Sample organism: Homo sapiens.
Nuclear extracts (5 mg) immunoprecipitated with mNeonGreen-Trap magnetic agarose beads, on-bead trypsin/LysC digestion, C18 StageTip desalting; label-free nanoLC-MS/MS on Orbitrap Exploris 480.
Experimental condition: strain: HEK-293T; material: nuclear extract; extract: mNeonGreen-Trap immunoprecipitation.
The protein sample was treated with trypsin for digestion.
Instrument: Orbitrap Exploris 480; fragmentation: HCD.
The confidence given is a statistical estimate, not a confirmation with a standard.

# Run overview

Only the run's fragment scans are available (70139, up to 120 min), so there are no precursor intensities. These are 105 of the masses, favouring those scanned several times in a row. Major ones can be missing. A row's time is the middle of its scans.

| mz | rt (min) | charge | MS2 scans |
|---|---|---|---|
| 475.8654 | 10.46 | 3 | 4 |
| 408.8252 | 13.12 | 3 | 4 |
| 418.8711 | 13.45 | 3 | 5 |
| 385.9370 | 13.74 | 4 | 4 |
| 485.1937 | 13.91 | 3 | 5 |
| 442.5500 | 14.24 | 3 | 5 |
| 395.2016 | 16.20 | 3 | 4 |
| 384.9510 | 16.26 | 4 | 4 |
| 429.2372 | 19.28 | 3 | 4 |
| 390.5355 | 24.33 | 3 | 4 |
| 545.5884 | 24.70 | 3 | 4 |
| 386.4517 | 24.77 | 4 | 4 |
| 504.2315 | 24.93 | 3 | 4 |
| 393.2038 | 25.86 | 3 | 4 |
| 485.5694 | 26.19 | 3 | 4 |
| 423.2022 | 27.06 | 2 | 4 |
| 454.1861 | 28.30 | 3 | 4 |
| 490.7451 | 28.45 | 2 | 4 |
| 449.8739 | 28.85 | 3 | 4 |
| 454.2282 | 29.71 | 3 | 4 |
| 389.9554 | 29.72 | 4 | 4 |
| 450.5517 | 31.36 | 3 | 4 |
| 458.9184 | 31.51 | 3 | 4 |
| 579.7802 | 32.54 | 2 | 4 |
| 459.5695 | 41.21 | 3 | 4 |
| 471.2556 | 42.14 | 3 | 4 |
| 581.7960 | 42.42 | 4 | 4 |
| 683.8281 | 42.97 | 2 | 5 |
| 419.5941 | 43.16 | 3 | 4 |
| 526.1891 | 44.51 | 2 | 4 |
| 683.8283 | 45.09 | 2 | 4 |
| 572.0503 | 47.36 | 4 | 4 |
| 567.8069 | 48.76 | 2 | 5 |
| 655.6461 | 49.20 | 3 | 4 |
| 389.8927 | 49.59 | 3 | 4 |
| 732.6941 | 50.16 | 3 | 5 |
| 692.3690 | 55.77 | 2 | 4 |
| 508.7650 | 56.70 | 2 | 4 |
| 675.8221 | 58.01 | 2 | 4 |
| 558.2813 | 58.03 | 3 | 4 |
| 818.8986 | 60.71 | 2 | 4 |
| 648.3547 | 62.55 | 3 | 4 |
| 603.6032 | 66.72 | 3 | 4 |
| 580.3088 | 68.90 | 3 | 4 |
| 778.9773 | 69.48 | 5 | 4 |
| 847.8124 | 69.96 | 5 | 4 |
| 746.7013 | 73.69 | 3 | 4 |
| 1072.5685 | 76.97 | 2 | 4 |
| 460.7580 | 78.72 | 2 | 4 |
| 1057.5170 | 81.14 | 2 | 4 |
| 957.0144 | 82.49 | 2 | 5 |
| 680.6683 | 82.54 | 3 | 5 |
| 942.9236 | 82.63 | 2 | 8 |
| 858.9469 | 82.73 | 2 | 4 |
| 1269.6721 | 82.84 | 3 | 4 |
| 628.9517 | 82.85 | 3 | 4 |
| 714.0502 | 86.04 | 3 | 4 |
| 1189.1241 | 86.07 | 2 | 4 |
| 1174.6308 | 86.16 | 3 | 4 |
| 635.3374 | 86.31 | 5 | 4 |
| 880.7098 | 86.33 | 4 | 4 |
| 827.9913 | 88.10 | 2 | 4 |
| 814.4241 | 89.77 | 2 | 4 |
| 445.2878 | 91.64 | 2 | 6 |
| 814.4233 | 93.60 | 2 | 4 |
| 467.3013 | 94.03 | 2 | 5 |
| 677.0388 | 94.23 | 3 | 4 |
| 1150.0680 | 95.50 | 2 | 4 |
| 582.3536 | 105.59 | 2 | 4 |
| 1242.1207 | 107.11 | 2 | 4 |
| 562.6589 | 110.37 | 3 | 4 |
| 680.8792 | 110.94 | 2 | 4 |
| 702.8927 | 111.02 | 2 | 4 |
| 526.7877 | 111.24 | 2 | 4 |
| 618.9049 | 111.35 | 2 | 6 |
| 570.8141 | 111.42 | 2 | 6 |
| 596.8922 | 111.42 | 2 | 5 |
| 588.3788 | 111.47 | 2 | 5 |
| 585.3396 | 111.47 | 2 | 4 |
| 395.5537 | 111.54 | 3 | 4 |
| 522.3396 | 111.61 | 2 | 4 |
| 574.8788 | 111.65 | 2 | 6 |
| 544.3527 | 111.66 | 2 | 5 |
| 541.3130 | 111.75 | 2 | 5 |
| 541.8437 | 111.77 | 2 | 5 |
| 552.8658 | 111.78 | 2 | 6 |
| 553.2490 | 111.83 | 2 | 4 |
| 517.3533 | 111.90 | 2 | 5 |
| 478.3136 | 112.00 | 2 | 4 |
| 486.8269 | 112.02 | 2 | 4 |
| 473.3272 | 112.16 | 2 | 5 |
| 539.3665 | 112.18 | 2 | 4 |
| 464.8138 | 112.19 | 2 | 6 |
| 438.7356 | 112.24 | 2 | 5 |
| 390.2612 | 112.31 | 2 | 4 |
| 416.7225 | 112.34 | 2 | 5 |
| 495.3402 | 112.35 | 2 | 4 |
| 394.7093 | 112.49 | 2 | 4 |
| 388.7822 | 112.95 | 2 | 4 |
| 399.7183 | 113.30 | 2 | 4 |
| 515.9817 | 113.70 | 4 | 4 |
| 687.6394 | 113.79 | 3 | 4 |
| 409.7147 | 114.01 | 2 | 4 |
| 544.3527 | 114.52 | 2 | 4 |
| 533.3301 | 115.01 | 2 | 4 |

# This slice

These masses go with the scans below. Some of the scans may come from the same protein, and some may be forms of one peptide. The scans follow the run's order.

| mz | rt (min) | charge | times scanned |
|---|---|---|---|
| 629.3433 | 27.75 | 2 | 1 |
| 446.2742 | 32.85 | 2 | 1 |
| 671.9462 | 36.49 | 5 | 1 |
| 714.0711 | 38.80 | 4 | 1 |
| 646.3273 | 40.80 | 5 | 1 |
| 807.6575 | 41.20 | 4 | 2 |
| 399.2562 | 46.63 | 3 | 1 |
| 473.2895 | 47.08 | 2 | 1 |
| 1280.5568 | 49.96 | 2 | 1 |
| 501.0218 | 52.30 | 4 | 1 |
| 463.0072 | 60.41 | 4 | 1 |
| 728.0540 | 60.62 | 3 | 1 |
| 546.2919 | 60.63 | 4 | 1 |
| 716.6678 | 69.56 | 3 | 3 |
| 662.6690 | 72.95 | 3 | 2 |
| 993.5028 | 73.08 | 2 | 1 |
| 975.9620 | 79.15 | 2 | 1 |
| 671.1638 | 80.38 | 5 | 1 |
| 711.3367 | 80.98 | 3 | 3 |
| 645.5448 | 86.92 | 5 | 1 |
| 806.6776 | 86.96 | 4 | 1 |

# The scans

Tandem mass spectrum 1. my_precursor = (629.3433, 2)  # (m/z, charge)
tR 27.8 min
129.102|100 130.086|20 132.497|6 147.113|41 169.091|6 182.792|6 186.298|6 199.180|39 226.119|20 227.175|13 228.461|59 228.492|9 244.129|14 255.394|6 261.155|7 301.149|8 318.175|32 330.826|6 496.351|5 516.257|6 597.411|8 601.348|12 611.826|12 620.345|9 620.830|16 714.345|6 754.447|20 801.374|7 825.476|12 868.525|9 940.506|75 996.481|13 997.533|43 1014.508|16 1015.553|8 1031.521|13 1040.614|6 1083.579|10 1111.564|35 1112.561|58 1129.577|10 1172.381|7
Leading candidate: LIIREEADGNK
How sure: 0.99
Source protein: RRP12-like protein (RRP12, Q5JTH9)
Matched peaks:
ion	m/z
y1 +K	147.113
y2 +N	261.155
y3 +G	318.175
y9	1031.521
y9^2	516.257
b2 +LI	227.175
b4 +IR	496.351
b6 +EE	754.447
b7 +A	825.476
b8 +D	940.506
b9 +G	997.533
b10 +N	1111.564
y1-18	129.102
y1-17	130.086
y2-17	244.129
y3-17	301.149
a2	199.180
a10	1083.579
precursor-18^2	620.345
precursor-17^2	620.830

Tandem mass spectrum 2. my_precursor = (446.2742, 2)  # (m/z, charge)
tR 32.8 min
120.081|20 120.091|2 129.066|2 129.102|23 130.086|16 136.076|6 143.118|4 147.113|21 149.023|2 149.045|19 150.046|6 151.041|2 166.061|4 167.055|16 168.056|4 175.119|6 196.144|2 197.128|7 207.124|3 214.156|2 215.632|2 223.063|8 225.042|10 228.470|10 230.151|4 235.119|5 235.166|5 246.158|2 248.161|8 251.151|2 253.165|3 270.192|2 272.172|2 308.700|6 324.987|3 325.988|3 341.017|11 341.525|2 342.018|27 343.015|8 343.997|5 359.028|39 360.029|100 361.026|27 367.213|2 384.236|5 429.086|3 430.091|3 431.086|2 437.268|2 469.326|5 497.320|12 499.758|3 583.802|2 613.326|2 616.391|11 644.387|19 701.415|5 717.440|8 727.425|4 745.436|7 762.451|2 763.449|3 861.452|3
Leading candidate: LRNLFTK
How sure: 0.95
Source protein: RRP12-like protein (RRP12, Q5JTH9)
Matched peaks:
ion	m/z
y1 +K	147.113
y2 +T	248.161
b2 +LR	270.192
b3 +N	384.236
b4 +L	497.320
b5 +F	644.387
b6 +T	745.436
y1-18	129.102
y1-17	130.086
y2-18	230.151
b2-17	253.165
b3-17	367.213
b6-18	727.425
a4	469.326
a5	616.391
a6	717.440
precursor-18^2	437.268
imm. F	120.081

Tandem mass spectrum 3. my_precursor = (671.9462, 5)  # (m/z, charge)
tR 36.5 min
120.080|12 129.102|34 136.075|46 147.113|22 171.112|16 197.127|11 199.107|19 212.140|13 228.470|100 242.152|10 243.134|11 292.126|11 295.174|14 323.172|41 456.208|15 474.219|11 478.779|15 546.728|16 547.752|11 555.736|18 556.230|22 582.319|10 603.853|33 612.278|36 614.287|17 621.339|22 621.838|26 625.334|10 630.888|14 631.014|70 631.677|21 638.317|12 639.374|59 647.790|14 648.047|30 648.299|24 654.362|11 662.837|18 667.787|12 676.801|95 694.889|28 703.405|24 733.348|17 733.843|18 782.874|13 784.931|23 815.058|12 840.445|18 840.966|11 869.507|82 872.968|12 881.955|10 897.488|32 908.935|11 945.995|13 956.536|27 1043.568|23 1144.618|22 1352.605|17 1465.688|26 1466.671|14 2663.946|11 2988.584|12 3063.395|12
Leading candidate: HQKEAEEEELEIPPQYQAGGSGIHRPVAKK
How sure: 0.90
Source protein: RRP12-like protein (RRP12, Q5JTH9)
Matched peaks:
ion	m/z
y1 +K	147.113
y12^2	603.853
y13^2 +A	639.374
y14^2 +Q	703.405
y15^2 +Y	784.931
y17^2 +PQ	897.488
y18^3 +P	631.014
b9^2	555.736
b10^2 +L	612.278
b11 +E	1352.605
b11^2	676.801
b12 +I	1465.688
b12^2	733.348
y1-18	129.102
y14-17^2	694.889
y16-17^2	840.445
b9-18^2	546.728
b11-18^2	667.787
int. PPQ	323.172
imm. Y	136.075
b12^2+i	733.843
Probably co-isolated: TPTSSPASSPLVAK [z=2] - b2 199.107, b5 474.219, y9 869.507, y10 956.536, y11 1043.568, y12 1144.618

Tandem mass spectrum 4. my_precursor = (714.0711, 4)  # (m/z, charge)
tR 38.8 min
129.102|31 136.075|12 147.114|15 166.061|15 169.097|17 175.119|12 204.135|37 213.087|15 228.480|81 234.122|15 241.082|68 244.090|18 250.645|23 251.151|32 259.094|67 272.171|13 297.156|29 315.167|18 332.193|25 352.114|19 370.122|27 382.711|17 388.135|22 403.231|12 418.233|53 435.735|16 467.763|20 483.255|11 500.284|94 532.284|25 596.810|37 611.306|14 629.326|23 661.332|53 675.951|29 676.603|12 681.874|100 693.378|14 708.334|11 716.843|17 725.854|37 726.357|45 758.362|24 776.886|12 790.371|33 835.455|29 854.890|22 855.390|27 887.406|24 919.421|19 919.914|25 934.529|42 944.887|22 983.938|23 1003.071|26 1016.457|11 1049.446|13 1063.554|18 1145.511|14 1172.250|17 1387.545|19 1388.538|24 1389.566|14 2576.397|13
Leading candidate: HRALSQAAVEEEEEEEEEEEPAQGK
How sure: 0.99
Source protein: RRP12-like protein (RRP12, Q5JTH9)
Matched peaks:
ion	m/z
y1 +K	147.114
y2 +G	204.135
y3 +Q	332.193
y4 +A	403.231
y5 +P	500.284
y5^2	250.645
y6 +E	629.326
y6^2	315.167
y7 +E	758.362
y8 +E	887.406
y9 +E	1016.457
y10 +E	1145.511
b6	693.378
b7^2 +A	382.711
b8 +A	835.455
b8^2	418.233
b9 +V	934.529
b9^2	467.763
b10 +E	1063.554
b10^2	532.284
b11^2 +E	596.810
b12^2 +E	661.332
b13^2 +E	725.854
b14^2 +E	790.371
b15^2 +E	854.890
b16^2 +E	919.421
b17^2 +E	983.938
y1-18	129.102
y5-17	483.255
y6-18	611.306
b13-18^2	716.843
int. PA	169.097
int. EE-18	241.082
int. EE	259.094
int. PAQ	297.156
int. EEE-18	370.122
int. EEE	388.135
b13^2+i	726.357
b15^2+i	855.390

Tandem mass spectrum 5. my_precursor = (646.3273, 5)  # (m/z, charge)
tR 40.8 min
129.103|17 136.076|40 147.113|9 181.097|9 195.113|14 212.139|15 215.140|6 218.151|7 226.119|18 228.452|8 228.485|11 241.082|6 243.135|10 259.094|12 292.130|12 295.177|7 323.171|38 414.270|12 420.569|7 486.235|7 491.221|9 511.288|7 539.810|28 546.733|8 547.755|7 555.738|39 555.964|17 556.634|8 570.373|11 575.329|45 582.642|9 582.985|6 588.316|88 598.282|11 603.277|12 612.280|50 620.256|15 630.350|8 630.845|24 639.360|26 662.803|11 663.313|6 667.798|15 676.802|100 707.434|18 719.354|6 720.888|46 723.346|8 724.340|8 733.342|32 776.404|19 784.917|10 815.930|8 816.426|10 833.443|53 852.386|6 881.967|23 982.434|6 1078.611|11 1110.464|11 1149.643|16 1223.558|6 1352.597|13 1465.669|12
Compared with scan 3, the neutral mass is about 128.09 Da lighter. Recurring here: that scan's b9^2, b10^2, b11, b11^2, b12, b12^2 and y1. Moved by the same mass, divided by the ion's charge: that scan's y12^2 to 539.810 (y11^2 here), y13^2 to 575.329 (y12^2 here), y14^2 to 639.360 (y13^2 here), y15^2 to 720.888 (y14^2 here), y17^2 to 833.443 (y16^2 here).
Leading candidate: HQKEAEEEELEIPPQYQAGGSGIHRPVAK
How sure: 0.99
Source protein: RRP12-like protein (RRP12, Q5JTH9)
Matched peaks:
ion	m/z
y1 +K	147.113
y2 +A	218.151
y4 +PV	414.270
y5 +R	570.373
y6 +H	707.434
y11	1078.611
y11^2	539.810
y12 +A	1149.643
y12^2	575.329
y13^2 +Q	639.360
y14^2 +Y	720.888
y15^2 +Q	784.917
y16^2 +P	833.443
y16^3	555.964
y17^2 +P	881.967
y17^3	588.316
b6	723.346
b7 +E	852.386
b8^2 +E	491.221
b9 +E	1110.464
b9^2	555.738
b10 +L	1223.558
b10^2	612.280
b11 +E	1352.597
b11^2	676.802
b12 +I	1465.669
b12^2	733.342
y1-18	129.103
y13-18^2	630.350
y13-17^2	630.845
y15-17^2	776.404
b9-18^2	546.733
b10-18^2	603.277
b11-18^2	667.798
b12-18^2	724.340
int. PP	195.113
int. EL-28	215.140
int. PQ	226.119
int. EE-18	241.082
int. EL	243.135
int. EE	259.094
int. QY	292.130
int. PPQ	323.171
int. PPQY	486.235
imm. Y	136.076

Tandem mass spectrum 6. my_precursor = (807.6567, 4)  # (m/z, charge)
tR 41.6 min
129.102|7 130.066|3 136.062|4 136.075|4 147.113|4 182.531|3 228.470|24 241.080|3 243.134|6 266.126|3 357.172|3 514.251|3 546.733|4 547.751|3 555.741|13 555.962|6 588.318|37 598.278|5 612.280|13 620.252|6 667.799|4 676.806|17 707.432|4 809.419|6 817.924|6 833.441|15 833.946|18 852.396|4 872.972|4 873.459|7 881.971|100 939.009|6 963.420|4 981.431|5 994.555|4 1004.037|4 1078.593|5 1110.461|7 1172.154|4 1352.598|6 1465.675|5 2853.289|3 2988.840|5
The same neutral mass as scan 5, in a different charge state. Shared peaks include scan 5's b12, y1, y6, y11, y16^2, y16^3, y17^2 and y17^3.
Leading candidate: HQKEAEEEELEIPPQYQAGGSGIHRPVAK
How sure: 0.90
Source protein: RRP12-like protein (RRP12, Q5JTH9)
Matched peaks:
ion	m/z
y1 +K	147.113
y6	707.432
y11	1078.593
y16^2	833.441
y16^3	555.962
y17^2 +P	881.971
y17^3	588.318
b2 +HQ	266.126
b7	852.396
b8 +E	981.431
b9 +E	1110.461
b9^2	555.741
b10^2 +L	612.280
b11 +E	1352.598
b11^2	676.806
b12 +I	1465.675
y1-18	129.102
y17-18^2	872.972
y17-17^2	873.459
b8-18	963.420
b9-18^2	546.733
b11-18^2	667.799
int. EL	243.134
imm. Y	136.075
y16^2+i	833.946

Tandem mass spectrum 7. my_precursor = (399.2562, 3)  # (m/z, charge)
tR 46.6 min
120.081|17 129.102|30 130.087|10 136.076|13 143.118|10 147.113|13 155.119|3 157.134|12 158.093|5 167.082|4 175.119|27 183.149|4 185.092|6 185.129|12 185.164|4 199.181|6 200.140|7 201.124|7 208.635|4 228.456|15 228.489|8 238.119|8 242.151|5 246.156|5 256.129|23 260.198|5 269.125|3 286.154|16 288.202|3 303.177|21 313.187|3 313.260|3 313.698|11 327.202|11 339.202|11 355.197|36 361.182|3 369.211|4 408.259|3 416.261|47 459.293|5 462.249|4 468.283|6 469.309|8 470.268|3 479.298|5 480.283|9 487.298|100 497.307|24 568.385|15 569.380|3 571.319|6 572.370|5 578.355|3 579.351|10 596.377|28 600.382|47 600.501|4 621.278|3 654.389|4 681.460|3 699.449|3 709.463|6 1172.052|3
Leading candidate: KLPSAVIALQR
How sure: 0.99
Source protein: IQ calmodulin-binding motif-containing protein 1 (IQCB1, Q15051)
Matched peaks:
ion	m/z
y1 +R	175.119
y2 +Q	303.177
y3 +L	416.261
y3^2	208.635
y4 +A	487.298
y5 +I	600.382
y6 +V	699.449
b5	497.307
b6 +V	596.377
b7 +I	709.463
y1-17	158.093
y2-17	286.154
y4-17	470.268
b4-18	408.259
b5-18	479.298
b5-17	480.283
b6-17	579.351
a6	568.385
a7	681.460
int. IA-28	157.134
int. PS-18	167.082
int. PS	185.092
int. IA	185.129
int. PSA-18	238.119
int. LQ	242.151
int. PSA	256.129
int. ALQ	313.187
int. PSAV	355.197
int. LPSA	369.211
int. PSAVI	468.283

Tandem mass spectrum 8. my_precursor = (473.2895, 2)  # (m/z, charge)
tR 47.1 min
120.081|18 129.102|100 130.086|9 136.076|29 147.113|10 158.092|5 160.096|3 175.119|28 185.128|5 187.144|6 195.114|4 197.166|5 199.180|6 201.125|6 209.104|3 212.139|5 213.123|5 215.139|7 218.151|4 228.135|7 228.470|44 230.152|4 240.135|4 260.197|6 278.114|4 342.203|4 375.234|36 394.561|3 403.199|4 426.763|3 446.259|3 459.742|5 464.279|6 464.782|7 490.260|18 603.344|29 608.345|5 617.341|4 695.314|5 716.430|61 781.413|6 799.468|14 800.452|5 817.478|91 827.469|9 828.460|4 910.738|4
Leading candidate: KTLLDSLR
How sure: 0.99
Source protein: RRP12-like protein (RRP12, Q5JTH9)
Matched peaks:
ion	m/z
y1 +R	175.119
y3 +SL	375.234
y4 +D	490.260
y5 +L	603.344
y6 +L	716.430
y7 +T	817.478
b2 +KT	230.152
y1-17	158.092
y7-18	799.468
y7-17	800.452
b2-18	212.139
b2-17	213.123
precursor-18^2	464.279
precursor-17^2	464.782
int. TL-28	187.144
int. SL	201.125
int. TL	215.139
int. LLD	342.203

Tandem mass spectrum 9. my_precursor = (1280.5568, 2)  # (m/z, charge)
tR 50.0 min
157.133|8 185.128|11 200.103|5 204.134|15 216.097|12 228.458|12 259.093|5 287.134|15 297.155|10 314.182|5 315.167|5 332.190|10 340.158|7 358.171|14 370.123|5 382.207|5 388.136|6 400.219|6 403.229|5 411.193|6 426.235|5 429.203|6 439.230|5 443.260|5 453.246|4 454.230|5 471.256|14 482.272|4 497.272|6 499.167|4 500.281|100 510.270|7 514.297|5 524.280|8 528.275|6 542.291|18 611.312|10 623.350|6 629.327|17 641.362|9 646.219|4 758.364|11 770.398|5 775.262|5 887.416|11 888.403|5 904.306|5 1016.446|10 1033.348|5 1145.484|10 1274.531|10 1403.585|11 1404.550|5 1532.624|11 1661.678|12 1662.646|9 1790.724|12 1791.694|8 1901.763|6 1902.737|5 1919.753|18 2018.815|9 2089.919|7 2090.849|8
Relative to scan 4, this peptide measures about 293.16 Da lighter. The peaks in common include scan 4's y2, y3, y4, y5, y6, y7, y8 and y9. Shifted by that mass: scan 4's b6 to 400.219 (b4 here), b8 to 542.291 (b6 here), b9 to 641.362 (b7 here), b10 to 770.398 (b8 here).
Leading candidate: ALSQAAVEEEEEEEEEEEPAQGK
How sure: 0.99
Source protein: RRP12-like protein (RRP12, Q5JTH9)
Matched peaks:
ion	m/z
y2 +GK	204.134
y3 +Q	332.190
y4 +A	403.229
y5 +P	500.281
y6 +E	629.327
y7 +E	758.364
y8 +E	887.416
y9 +E	1016.446
y10 +E	1145.484
y11 +E	1274.531
y12 +E	1403.585
y13 +E	1532.624
y14 +E	1661.678
y15 +E	1790.724
y16 +E	1919.753
y17 +V	2018.815
b2 +AL	185.128
b4 +SQ	400.219
b5 +A	471.256
b6 +A	542.291
b7 +V	641.362
b8 +E	770.398
y3-18	314.182
y3-17	315.167
y6-18	611.312
y16-18	1901.763
y16-17	1902.737
b4-18	382.207
b5-18	453.246
b5-17	454.230
b6-18	524.280
b7-18	623.350
a2	157.133
a5	443.260
a6	514.297
int. QA	200.103
int. SQ	216.097
int. EE	259.093
int. SQA	287.134
int. PAQ	297.155
int. SQAA	358.171
int. EEE-18	370.123
int. EEE	388.136

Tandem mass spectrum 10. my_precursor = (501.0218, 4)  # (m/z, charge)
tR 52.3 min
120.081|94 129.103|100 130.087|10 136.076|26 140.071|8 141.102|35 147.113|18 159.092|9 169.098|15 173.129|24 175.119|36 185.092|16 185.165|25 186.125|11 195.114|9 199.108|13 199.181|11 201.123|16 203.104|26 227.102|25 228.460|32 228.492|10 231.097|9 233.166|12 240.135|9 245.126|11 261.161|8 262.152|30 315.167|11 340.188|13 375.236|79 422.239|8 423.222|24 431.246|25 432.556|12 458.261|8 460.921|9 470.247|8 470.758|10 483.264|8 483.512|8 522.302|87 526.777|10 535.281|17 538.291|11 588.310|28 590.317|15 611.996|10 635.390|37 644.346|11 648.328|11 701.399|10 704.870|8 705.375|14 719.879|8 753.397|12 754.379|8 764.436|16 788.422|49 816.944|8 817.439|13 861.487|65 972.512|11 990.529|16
Leading candidate: APSLKEAEGKEPELFLSR
How sure: 0.99
Source protein: IQ calmodulin-binding motif-containing protein 1 (IQCB1, Q15051)
Matched peaks:
ion	m/z
y1 +R	175.119
y2 +S	262.152
y3 +L	375.236
y4 +F	522.302
y5 +L	635.390
y6 +E	764.436
y7 +P	861.487
y7^2	431.246
y8 +E	990.529
y17^4	483.264
b2 +AP	169.098
y2-17	245.126
y7-18^2	422.239
y8-18	972.512
a2	141.102
int. SL-28	173.129
int. PS	185.092
int. GK	186.125
int. EP-28	199.108
int. SL	201.123
int. EP	227.102
int. LF-28	233.166
int. LF	261.161
int. EGK	315.167
int. PEL	340.188
int. SLKE	458.261
imm. F	120.081
y17^4+i	483.512

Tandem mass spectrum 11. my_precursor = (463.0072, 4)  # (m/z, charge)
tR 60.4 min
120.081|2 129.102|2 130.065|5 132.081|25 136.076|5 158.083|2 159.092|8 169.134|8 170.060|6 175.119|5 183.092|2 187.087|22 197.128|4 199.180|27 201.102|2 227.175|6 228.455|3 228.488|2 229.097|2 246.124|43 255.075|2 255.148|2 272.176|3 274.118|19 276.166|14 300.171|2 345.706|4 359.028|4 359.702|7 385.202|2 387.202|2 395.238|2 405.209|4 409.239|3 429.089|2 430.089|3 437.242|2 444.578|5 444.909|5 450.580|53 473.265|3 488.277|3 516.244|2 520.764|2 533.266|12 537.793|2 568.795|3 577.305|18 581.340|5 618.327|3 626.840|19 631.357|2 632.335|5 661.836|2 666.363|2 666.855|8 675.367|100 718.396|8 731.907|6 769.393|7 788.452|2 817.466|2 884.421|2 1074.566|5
Leading candidate: SWLLPVIRDHVQETR
How sure: 0.99
Source protein: RRP12-like protein (RRP12, Q5JTH9)
Matched peaks:
ion	m/z
y1 +R	175.119
y2 +T	276.166
y3 +E	405.209
y4 +Q	533.266
y5 +V	632.335
y6 +H	769.393
y6^2	385.202
y7 +D	884.421
y8^2 +R	520.764
y9^2 +I	577.305
y10^2 +V	626.840
y11^2 +P	675.367
y11^3	450.580
y12^2 +L	731.907
y12^3	488.277
y13^2 +L	788.452
b2 +SW	274.118
b3 +L	387.202
y4-17	516.244
y9-17^2	568.795
y10-17^2	618.327
y11-18^2	666.363
y11-17^2	666.855
a2	246.124
int. PV-28	169.134
int. PV	197.128
int. LL-28	199.180
int. LL	227.175
int. WL-28	272.176
int. WL	300.171
int. PVIRD	581.340
int. PVIRDH	718.396
imm. W	159.092

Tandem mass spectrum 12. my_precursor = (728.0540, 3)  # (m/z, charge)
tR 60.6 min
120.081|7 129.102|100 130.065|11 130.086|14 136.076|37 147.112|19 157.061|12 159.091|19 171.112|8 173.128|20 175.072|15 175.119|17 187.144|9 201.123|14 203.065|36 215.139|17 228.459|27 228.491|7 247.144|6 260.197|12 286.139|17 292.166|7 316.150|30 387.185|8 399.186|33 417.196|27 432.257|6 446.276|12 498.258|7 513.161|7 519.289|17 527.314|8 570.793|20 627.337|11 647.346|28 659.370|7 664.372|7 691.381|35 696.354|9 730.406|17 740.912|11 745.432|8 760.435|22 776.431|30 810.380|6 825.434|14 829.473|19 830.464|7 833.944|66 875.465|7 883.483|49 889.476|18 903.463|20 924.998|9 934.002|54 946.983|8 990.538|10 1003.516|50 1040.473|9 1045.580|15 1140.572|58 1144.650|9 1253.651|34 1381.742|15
Leading candidate: SDLTVDAVKLHNELQSGSLR
How sure: 0.99
Source protein: RRP12-like protein (RRP12, Q5JTH9)
Matched peaks:
ion	m/z
y1 +R	175.119
y4 +GSL	432.257
y5 +S	519.289
y6 +Q	647.346
y7 +L	760.435
y8 +E	889.476
y9 +N	1003.516
y10 +H	1140.572
y10^2	570.793
y11 +L	1253.651
y11^2	627.337
y12 +K	1381.742
y12^2	691.381
y13^2 +V	740.912
y14^2 +A	776.431
y15^2 +D	833.944
y16^2 +V	883.483
y17^2 +T	934.002
y18^2 +L	990.538
b2 +SD	203.065
b3 +L	316.150
b4 +T	417.196
y15-17^2	825.434
y17-18^2	924.998
b4-18	399.186
b5-18	498.258
a2	175.072
int. AV	171.112
int. TV-28	173.128
int. LT-28	187.144
int. TV	201.123
int. LT	215.139
int. VDA	286.139
int. TVDA	387.185
Probably co-isolated: KYSPGYNTEVGDKWIWLK [z=3] - y1 147.112, y2 260.197, b2 292.166, y3 446.276, b7 810.380, b9 1040.473, y8 1045.580, y9 1144.650

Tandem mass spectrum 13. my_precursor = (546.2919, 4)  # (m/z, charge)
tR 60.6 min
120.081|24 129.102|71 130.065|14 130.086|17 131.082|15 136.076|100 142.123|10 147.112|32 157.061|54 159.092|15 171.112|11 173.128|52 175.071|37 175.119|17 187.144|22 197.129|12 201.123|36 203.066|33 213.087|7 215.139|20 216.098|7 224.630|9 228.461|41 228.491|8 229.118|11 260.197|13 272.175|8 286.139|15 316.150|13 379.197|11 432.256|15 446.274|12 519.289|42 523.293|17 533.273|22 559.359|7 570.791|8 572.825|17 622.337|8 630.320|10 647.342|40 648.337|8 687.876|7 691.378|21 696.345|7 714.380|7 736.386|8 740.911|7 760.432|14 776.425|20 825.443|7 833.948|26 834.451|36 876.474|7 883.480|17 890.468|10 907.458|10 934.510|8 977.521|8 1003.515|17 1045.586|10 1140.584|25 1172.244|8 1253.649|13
The same neutral mass as scan 12, at another charge and at about the same time. The peaks in common include that scan's y10, y10^2, y11, y12^2, y13^2, y14^2, y15^2 and y16^2.
Leading candidate: SDLTVDAVKLHNELQSGSLR
How sure: 0.99
Source protein: RRP12-like protein (RRP12, Q5JTH9)
Matched peaks:
ion	m/z
y1 +R	175.119
y4 +GSL	432.256
y5 +S	519.289
y6 +Q	647.342
y7 +L	760.432
y9 +NE	1003.515
y10 +H	1140.584
y10^2	570.791
y11 +L	1253.649
y12^2 +K	691.378
y13^2 +V	740.911
y14^2 +A	776.425
y15^2 +D	833.948
y16^2 +V	883.480
b2 +SD	203.066
b3 +L	316.150
y6-17	630.320
y15-17^2	825.443
a2	175.071
int. VDA	286.139
y15^2+i	834.451
Probably co-isolated: KYSPGYNTEVGDKWIWLK [z=4] - y1 147.112, y2 260.197, b3 379.197, y3 446.274, b5 533.273, y4 559.359, y8 1045.586

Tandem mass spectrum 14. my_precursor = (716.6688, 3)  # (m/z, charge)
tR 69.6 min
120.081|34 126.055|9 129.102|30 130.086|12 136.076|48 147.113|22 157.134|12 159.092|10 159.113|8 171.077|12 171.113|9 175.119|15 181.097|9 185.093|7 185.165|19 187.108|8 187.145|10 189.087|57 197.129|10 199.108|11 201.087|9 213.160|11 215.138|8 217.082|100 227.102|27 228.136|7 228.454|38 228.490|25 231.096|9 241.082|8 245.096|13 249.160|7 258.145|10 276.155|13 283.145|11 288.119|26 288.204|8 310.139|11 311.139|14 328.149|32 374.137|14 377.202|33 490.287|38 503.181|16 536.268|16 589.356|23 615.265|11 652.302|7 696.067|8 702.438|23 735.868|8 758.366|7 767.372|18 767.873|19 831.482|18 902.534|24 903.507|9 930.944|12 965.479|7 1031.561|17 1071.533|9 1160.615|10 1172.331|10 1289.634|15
Leading candidate: SEAPETPM(ox)EEEAELVLTEK
How sure: 0.99
Source protein: RRP12-like protein (RRP12, Q5JTH9)
Matched peaks:
ion	m/z
y1 +K	147.113
y2 +E	276.155
y3 +T	377.202
y4 +L	490.287
y5 +V	589.356
y6 +L	702.438
y7 +E	831.482
y9 +EA	1031.561
y10 +E	1160.615
y13^2 +PM(ox)E	767.372
y16^2 +PET	930.944
b2 +SE	217.082
b3 +A	288.119
b6 +PET	615.265
y1-18	129.102
y1-17	130.086
y2-18	258.145
y13-18^2	758.366
a2	189.087
int. TP-28	171.113
int. TP-18	181.097
int. LV-28	185.165
int. LT-28	187.145
int. LT-18	197.129
int. TP	199.108
int. EA	201.087
int. LV	213.160
int. LT	215.138
int. PE	227.102
int. ET	231.096
int. PM(ox)	245.096
int. PET-18	310.139
int. PET	328.149
int. PM(ox)E	374.137
int. PM(ox)EE	503.181
y13^2+i	767.873

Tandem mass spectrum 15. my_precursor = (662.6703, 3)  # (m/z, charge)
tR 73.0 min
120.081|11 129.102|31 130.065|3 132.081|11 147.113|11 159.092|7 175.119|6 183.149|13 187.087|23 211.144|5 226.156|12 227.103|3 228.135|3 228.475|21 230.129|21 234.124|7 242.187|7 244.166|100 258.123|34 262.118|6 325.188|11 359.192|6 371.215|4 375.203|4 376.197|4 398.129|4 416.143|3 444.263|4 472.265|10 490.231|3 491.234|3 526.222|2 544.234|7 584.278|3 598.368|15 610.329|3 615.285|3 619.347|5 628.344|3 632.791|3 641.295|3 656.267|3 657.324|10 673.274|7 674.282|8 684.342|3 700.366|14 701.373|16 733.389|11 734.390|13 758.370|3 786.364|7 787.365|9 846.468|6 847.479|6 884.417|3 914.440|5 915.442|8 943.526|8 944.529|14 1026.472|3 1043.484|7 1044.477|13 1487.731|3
Leading candidate: AWLKEGGGDEPLNFLDPK
How sure: 0.99
Source protein: RRP12-like protein (RRP12, Q5JTH9)
Matched peaks:
ion	m/z
y1 +K	147.113
y2 +P	244.166
y3 +D	359.192
y5 +FL	619.347
y6 +N	733.389
y7 +L	846.468
y8 +P	943.526
y8^2	472.265
b2 +AW	258.123
b5 +LKE	628.344
b9	914.440
b10 +E	1043.484
b13^2 +PLN	684.342
y1-18	129.102
y2-18	226.156
b5-18	610.329
a2	230.129
int. PL-28	183.149
int. PL	211.144
int. EP	227.103
int. LN	228.135
int. NF-28	234.124
int. LK	242.187
int. NF	262.118
int. PLN	325.188
int. LNF	375.203
int. NFLD	490.231
int. PLNFLD	700.366
imm. F	120.081
imm. W	159.092
y7+i	847.479

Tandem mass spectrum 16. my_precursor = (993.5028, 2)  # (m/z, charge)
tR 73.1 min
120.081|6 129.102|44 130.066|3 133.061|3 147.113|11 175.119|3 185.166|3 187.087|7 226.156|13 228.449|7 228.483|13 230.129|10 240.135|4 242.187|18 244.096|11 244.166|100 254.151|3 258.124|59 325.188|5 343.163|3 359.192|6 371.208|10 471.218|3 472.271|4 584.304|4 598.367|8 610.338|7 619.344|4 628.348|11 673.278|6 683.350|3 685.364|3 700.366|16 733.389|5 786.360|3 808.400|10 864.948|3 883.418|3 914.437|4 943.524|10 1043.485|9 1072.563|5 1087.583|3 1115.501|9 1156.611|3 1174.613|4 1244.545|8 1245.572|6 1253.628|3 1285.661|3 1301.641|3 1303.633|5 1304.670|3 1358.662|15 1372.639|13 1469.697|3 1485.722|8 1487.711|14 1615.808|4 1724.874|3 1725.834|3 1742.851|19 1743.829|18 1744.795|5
The same neutral mass as scan 15, in a different charge state and at about the same time. Recurring here: that scan's b9, b10, y1, y2, y3, y5, y6 and y8.
Leading candidate: AWLKEGGGDEPLNFLDPK
How sure: 0.99
Source protein: RRP12-like protein (RRP12, Q5JTH9)
Matched peaks:
ion	m/z
y1 +K	147.113
y2 +P	244.166
y3 +D	359.192
y4 +L	472.271
y5 +F	619.344
y6 +N	733.389
y8 +PL	943.524
y9 +E	1072.563
y12 +GGD	1301.641
y13 +G	1358.662
y14 +E	1487.711
y15 +K	1615.808
y15^2	808.400
y16^2 +L	864.948
b2 +AW	258.124
b3 +L	371.208
b5 +KE	628.348
b6 +G	685.364
b9 +GGD	914.437
b10 +E	1043.485
b12 +PL	1253.628
b16	1742.851
y1-18	129.102
y2-18	226.156
y14-18	1469.697
b5-18	610.338
b16-17	1725.834
a2	230.129
int. LK	242.187
int. PLN	325.188
int. PLNFLD	700.366
imm. F	120.081

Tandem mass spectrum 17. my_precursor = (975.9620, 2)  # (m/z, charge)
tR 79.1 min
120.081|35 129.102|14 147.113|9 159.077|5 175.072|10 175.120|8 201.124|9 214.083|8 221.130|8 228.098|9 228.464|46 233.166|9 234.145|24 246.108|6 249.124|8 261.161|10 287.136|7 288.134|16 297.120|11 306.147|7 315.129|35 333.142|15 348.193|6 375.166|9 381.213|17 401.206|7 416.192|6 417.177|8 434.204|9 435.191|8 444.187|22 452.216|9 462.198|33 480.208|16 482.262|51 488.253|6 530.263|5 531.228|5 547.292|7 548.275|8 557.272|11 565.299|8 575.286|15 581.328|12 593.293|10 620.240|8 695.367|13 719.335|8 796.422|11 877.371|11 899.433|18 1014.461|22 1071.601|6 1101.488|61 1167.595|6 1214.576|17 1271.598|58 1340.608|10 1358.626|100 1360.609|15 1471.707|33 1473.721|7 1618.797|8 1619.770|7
Leading candidate: SSGTFLSGLSDCTNVTFSK
How sure: 0.99
Source protein: RRP12-like protein (RRP12, Q5JTH9)
Matched peaks:
ion	m/z
y1 +K	147.113
y2 +S	234.145
y3 +F	381.213
y4 +T	482.262
y5 +V	581.328
y6 +N	695.367
y7 +T	796.422
y8 +C	899.433
y9 +D	1014.461
y10 +S	1101.488
y11 +L	1214.576
y12 +G	1271.598
y13 +S	1358.626
y14 +L	1471.707
y15 +F	1618.797
b2 +SS	175.072
b4 +GT	333.142
b5 +F	480.208
b6 +L	593.293
y1-18	129.102
y13-18	1340.608
b3-18	214.083
b4-18	315.129
b5-18	462.198
b6-18	575.286
b8-18	719.335
a5	452.216
a6	565.299
int. GT	159.077
int. LS	201.124
int. TF-28	221.130
int. SGT-18	228.098
int. FL-28	233.166
int. SGT	246.108
int. TF	249.124
int. FL	261.161
int. GTF-18	288.134
int. GTF	306.147
int. FLS	348.193
imm. F	120.081

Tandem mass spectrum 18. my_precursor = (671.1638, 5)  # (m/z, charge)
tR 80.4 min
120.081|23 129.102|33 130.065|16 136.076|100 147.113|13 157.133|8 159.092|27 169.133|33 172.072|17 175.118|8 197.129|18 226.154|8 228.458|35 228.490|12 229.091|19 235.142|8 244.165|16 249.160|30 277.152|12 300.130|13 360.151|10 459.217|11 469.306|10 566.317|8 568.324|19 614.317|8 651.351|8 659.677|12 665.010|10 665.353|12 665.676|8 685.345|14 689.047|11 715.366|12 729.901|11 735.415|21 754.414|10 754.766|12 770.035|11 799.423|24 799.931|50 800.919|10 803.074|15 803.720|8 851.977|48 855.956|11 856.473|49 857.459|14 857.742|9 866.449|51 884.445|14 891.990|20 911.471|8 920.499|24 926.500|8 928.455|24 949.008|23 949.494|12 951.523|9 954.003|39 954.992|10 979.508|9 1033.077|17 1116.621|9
Leading candidate: KQDLEAWGYPVTLQVYHGLLSFTVHPKPK
How sure: 0.90
Source protein: RRP12-like protein (RRP12, Q5JTH9)
Matched peaks:
ion	m/z
y1 +K	147.113
y2 +P	244.165
y4 +PK	469.306
y18^2	1033.077
y18^3	689.047
b5	614.317
b6 +A	685.345
b8 +WG	928.455
y1-18	129.102
y2-18	226.154
y10-18^2	568.324
b2-18^2	120.081
b15-18^2	855.956
imm. Y	136.076
imm. W	159.092

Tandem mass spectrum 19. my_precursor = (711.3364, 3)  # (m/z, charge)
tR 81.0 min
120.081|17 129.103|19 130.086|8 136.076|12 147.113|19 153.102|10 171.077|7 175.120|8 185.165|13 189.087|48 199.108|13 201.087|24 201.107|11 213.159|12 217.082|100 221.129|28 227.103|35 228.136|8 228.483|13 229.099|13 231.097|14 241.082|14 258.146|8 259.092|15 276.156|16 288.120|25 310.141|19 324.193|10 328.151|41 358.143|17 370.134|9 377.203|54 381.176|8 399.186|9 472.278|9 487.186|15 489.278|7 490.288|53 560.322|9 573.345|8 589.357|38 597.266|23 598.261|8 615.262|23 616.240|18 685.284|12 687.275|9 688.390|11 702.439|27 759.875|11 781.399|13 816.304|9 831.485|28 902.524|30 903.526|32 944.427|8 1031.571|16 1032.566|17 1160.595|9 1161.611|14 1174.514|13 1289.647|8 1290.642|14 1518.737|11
Relative to scan 14, this peptide measures about 16.00 Da lighter. The peaks in common include that scan's y1, y2, y3, y4, y5, y6, y7 and y9.
Leading candidate: SEAPETPMEEEAELVLTEK
How sure: 0.99
Source protein: RRP12-like protein (RRP12, Q5JTH9)
Matched peaks:
ion	m/z
y1 +K	147.113
y2 +E	276.156
y3 +T	377.203
y4 +L	490.288
y5 +V	589.357
y6 +L	702.439
y7 +E	831.485
y8 +A	902.524
y9 +E	1031.571
y11 +EE	1289.647
b2 +SE	217.082
b3 +A	288.120
b6 +PET	615.262
y1-18	129.103
y1-17	130.086
y2-18	258.146
y4-18	472.278
a2	189.087
int. LV-28	185.165
int. TP	199.108
int. EA	201.087
int. PM-28	201.107
int. LV	213.159
int. PE	227.103
int. PM	229.099
int. ET	231.097
int. EE-18	241.082
int. EE	259.092
int. PET-18	310.141
int. PET	328.151
int. PME	358.143
int. APET	399.186
int. PMEE	487.186
int. PETPME	685.284
y8+i	903.526
y9+i	1032.566

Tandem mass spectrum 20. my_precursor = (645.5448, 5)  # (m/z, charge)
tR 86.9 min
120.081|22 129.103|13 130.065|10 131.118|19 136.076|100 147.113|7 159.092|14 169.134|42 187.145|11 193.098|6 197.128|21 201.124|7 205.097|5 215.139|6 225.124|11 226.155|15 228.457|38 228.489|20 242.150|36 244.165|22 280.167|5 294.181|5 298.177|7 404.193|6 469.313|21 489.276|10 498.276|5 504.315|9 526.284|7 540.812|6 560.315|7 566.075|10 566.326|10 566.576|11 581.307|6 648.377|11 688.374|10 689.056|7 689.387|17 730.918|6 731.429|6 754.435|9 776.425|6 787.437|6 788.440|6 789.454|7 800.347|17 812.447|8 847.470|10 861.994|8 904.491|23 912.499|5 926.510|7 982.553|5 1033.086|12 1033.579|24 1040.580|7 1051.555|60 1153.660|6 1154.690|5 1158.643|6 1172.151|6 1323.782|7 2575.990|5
Compared with scan 18, the neutral mass is about 128.09 Da lighter. Recurring here: scan 18's y1, y2, y4, y18^2 and y18^3. Shifted by that mass: scan 18's b8 to 800.347 (b7 here).
Leading candidate: QDLEAWGYPVTLQVYHGLLSFTVHPKPK
How sure: 0.85
Source protein: RRP12-like protein (RRP12, Q5JTH9)
Matched peaks:
ion	m/z
y1 +K	147.113
y2 +P	244.165
y4 +PK	469.313
y9	1040.580
y10 +L	1153.660
y12 +GL	1323.782
y13^2 +H	730.918
y14^2 +Y	812.447
y15^2 +V	861.994
y17^2 +LQ	982.553
y18^2 +T	1033.086
y18^3	689.056
y20^3 +PV	754.435
b7	800.347
y1-18	129.103
y2-18	226.155
y7-17	789.454
int. PVT-18	280.167
int. PVT	298.177
imm. F	120.081
imm. Y	136.076
imm. W	159.092
y18^3+i	689.387
y18^2+i	1033.579

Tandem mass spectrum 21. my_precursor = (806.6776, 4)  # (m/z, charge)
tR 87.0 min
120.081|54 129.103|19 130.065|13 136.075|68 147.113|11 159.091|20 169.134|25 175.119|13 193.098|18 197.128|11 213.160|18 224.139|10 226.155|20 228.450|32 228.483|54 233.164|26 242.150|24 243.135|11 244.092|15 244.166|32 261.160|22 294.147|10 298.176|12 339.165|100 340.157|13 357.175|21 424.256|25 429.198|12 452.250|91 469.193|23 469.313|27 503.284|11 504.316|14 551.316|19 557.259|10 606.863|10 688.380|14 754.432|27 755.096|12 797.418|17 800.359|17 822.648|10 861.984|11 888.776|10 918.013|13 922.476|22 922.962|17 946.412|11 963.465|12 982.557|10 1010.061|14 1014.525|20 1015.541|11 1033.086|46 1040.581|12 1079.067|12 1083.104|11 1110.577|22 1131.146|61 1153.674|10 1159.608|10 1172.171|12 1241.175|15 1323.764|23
The same neutral mass as scan 20, in a different charge state and at about the same time. The peaks in common include that scan's y4, y9, y10, y12, y15^2, y17^2, y18^2 and y20^3.
Leading candidate: QDLEAWGYPVTLQVYHGLLSFTVHPKPK
How sure: 0.99
Source protein: RRP12-like protein (RRP12, Q5JTH9)
Matched peaks:
ion	m/z
y1 +K	147.113
y2 +P	244.166
y4 +PK	469.313
y9	1040.581
y10 +L	1153.674
y12 +GL	1323.764
y15^2 +VYH	861.984
y17^2 +LQ	982.557
y18^2 +T	1033.086
y20^2 +PV	1131.146
y20^3	754.432
y22^2 +GY	1241.175
b2 +QD	244.092
b3 +L	357.175
b5 +EA	557.259
b7 +WG	800.359
y1-18	129.103
y2-18	226.155
b3-18	339.165
b4-17	469.193
int. PV-28	169.134
int. PV	197.128
int. LQ	242.150
int. LE	243.135
int. PVT	298.176
int. DLEA	429.198
imm. F	120.081
imm. Y	136.075
imm. W	159.091

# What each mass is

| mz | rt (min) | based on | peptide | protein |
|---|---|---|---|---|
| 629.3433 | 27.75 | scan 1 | LIIREEADGNK | RRP12 |
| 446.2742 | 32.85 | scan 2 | LRNLFTK | RRP12 |
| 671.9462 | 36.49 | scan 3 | HQKEAEEEELEIPPQYQAGGSGIHRPVAKK | RRP12 |
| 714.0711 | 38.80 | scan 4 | HRALSQAAVEEEEEEEEEEEPAQGK | RRP12 |
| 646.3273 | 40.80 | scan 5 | HQKEAEEEELEIPPQYQAGGSGIHRPVAK | RRP12 |
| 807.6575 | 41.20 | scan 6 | HQKEAEEEELEIPPQYQAGGSGIHRPVAK | RRP12 |
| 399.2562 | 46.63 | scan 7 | KLPSAVIALQR | IQCB1 |
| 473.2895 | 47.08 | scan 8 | KTLLDSLR | RRP12 |
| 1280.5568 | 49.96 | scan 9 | ALSQAAVEEEEEEEEEEEPAQGK | RRP12 |
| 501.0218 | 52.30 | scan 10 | APSLKEAEGKEPELFLSR | IQCB1 |
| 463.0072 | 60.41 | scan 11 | SWLLPVIRDHVQETR | RRP12 |
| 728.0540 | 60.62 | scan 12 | SDLTVDAVKLHNELQSGSLR | RRP12 |
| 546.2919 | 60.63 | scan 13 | SDLTVDAVKLHNELQSGSLR | RRP12 |
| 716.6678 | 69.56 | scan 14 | SEAPETPM(ox)EEEAELVLTEK | RRP12 |
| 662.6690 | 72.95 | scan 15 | AWLKEGGGDEPLNFLDPK | RRP12 |
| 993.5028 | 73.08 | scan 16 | AWLKEGGGDEPLNFLDPK | RRP12 |
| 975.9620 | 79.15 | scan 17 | SSGTFLSGLSDCTNVTFSK | RRP12 |
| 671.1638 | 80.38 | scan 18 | KQDLEAWGYPVTLQVYHGLLSFTVHPKPK | RRP12 |
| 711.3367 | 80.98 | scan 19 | SEAPETPMEEEAELVLTEK | RRP12 |
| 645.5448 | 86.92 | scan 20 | QDLEAWGYPVTLQVYHGLLSFTVHPKPK | RRP12 |
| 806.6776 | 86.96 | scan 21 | QDLEAWGYPVTLQVYHGLLSFTVHPKPK | RRP12 |

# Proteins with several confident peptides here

- Scans 1, 2, 3, 4, 5, 6, 8, 9, 11, 12, 13, 14, 15, 16, 17, 18, 19, 20 and 21: 14 peptides of RRP12-like protein (RRP12, Q5JTH9). These scans cover residues 49-68, 72-109, 223-251, 567-581, 819-826, 1004-1010, 1045-1069, 1107-1124, 1154-1164 and 1197-1226 of its 1297 residues.
- Scans 7 and 10: 2 peptides of IQ calmodulin-binding motif-containing protein 1 (IQCB1, Q15051). These scans cover residues 316-326 and 524-541 of its 598 residues.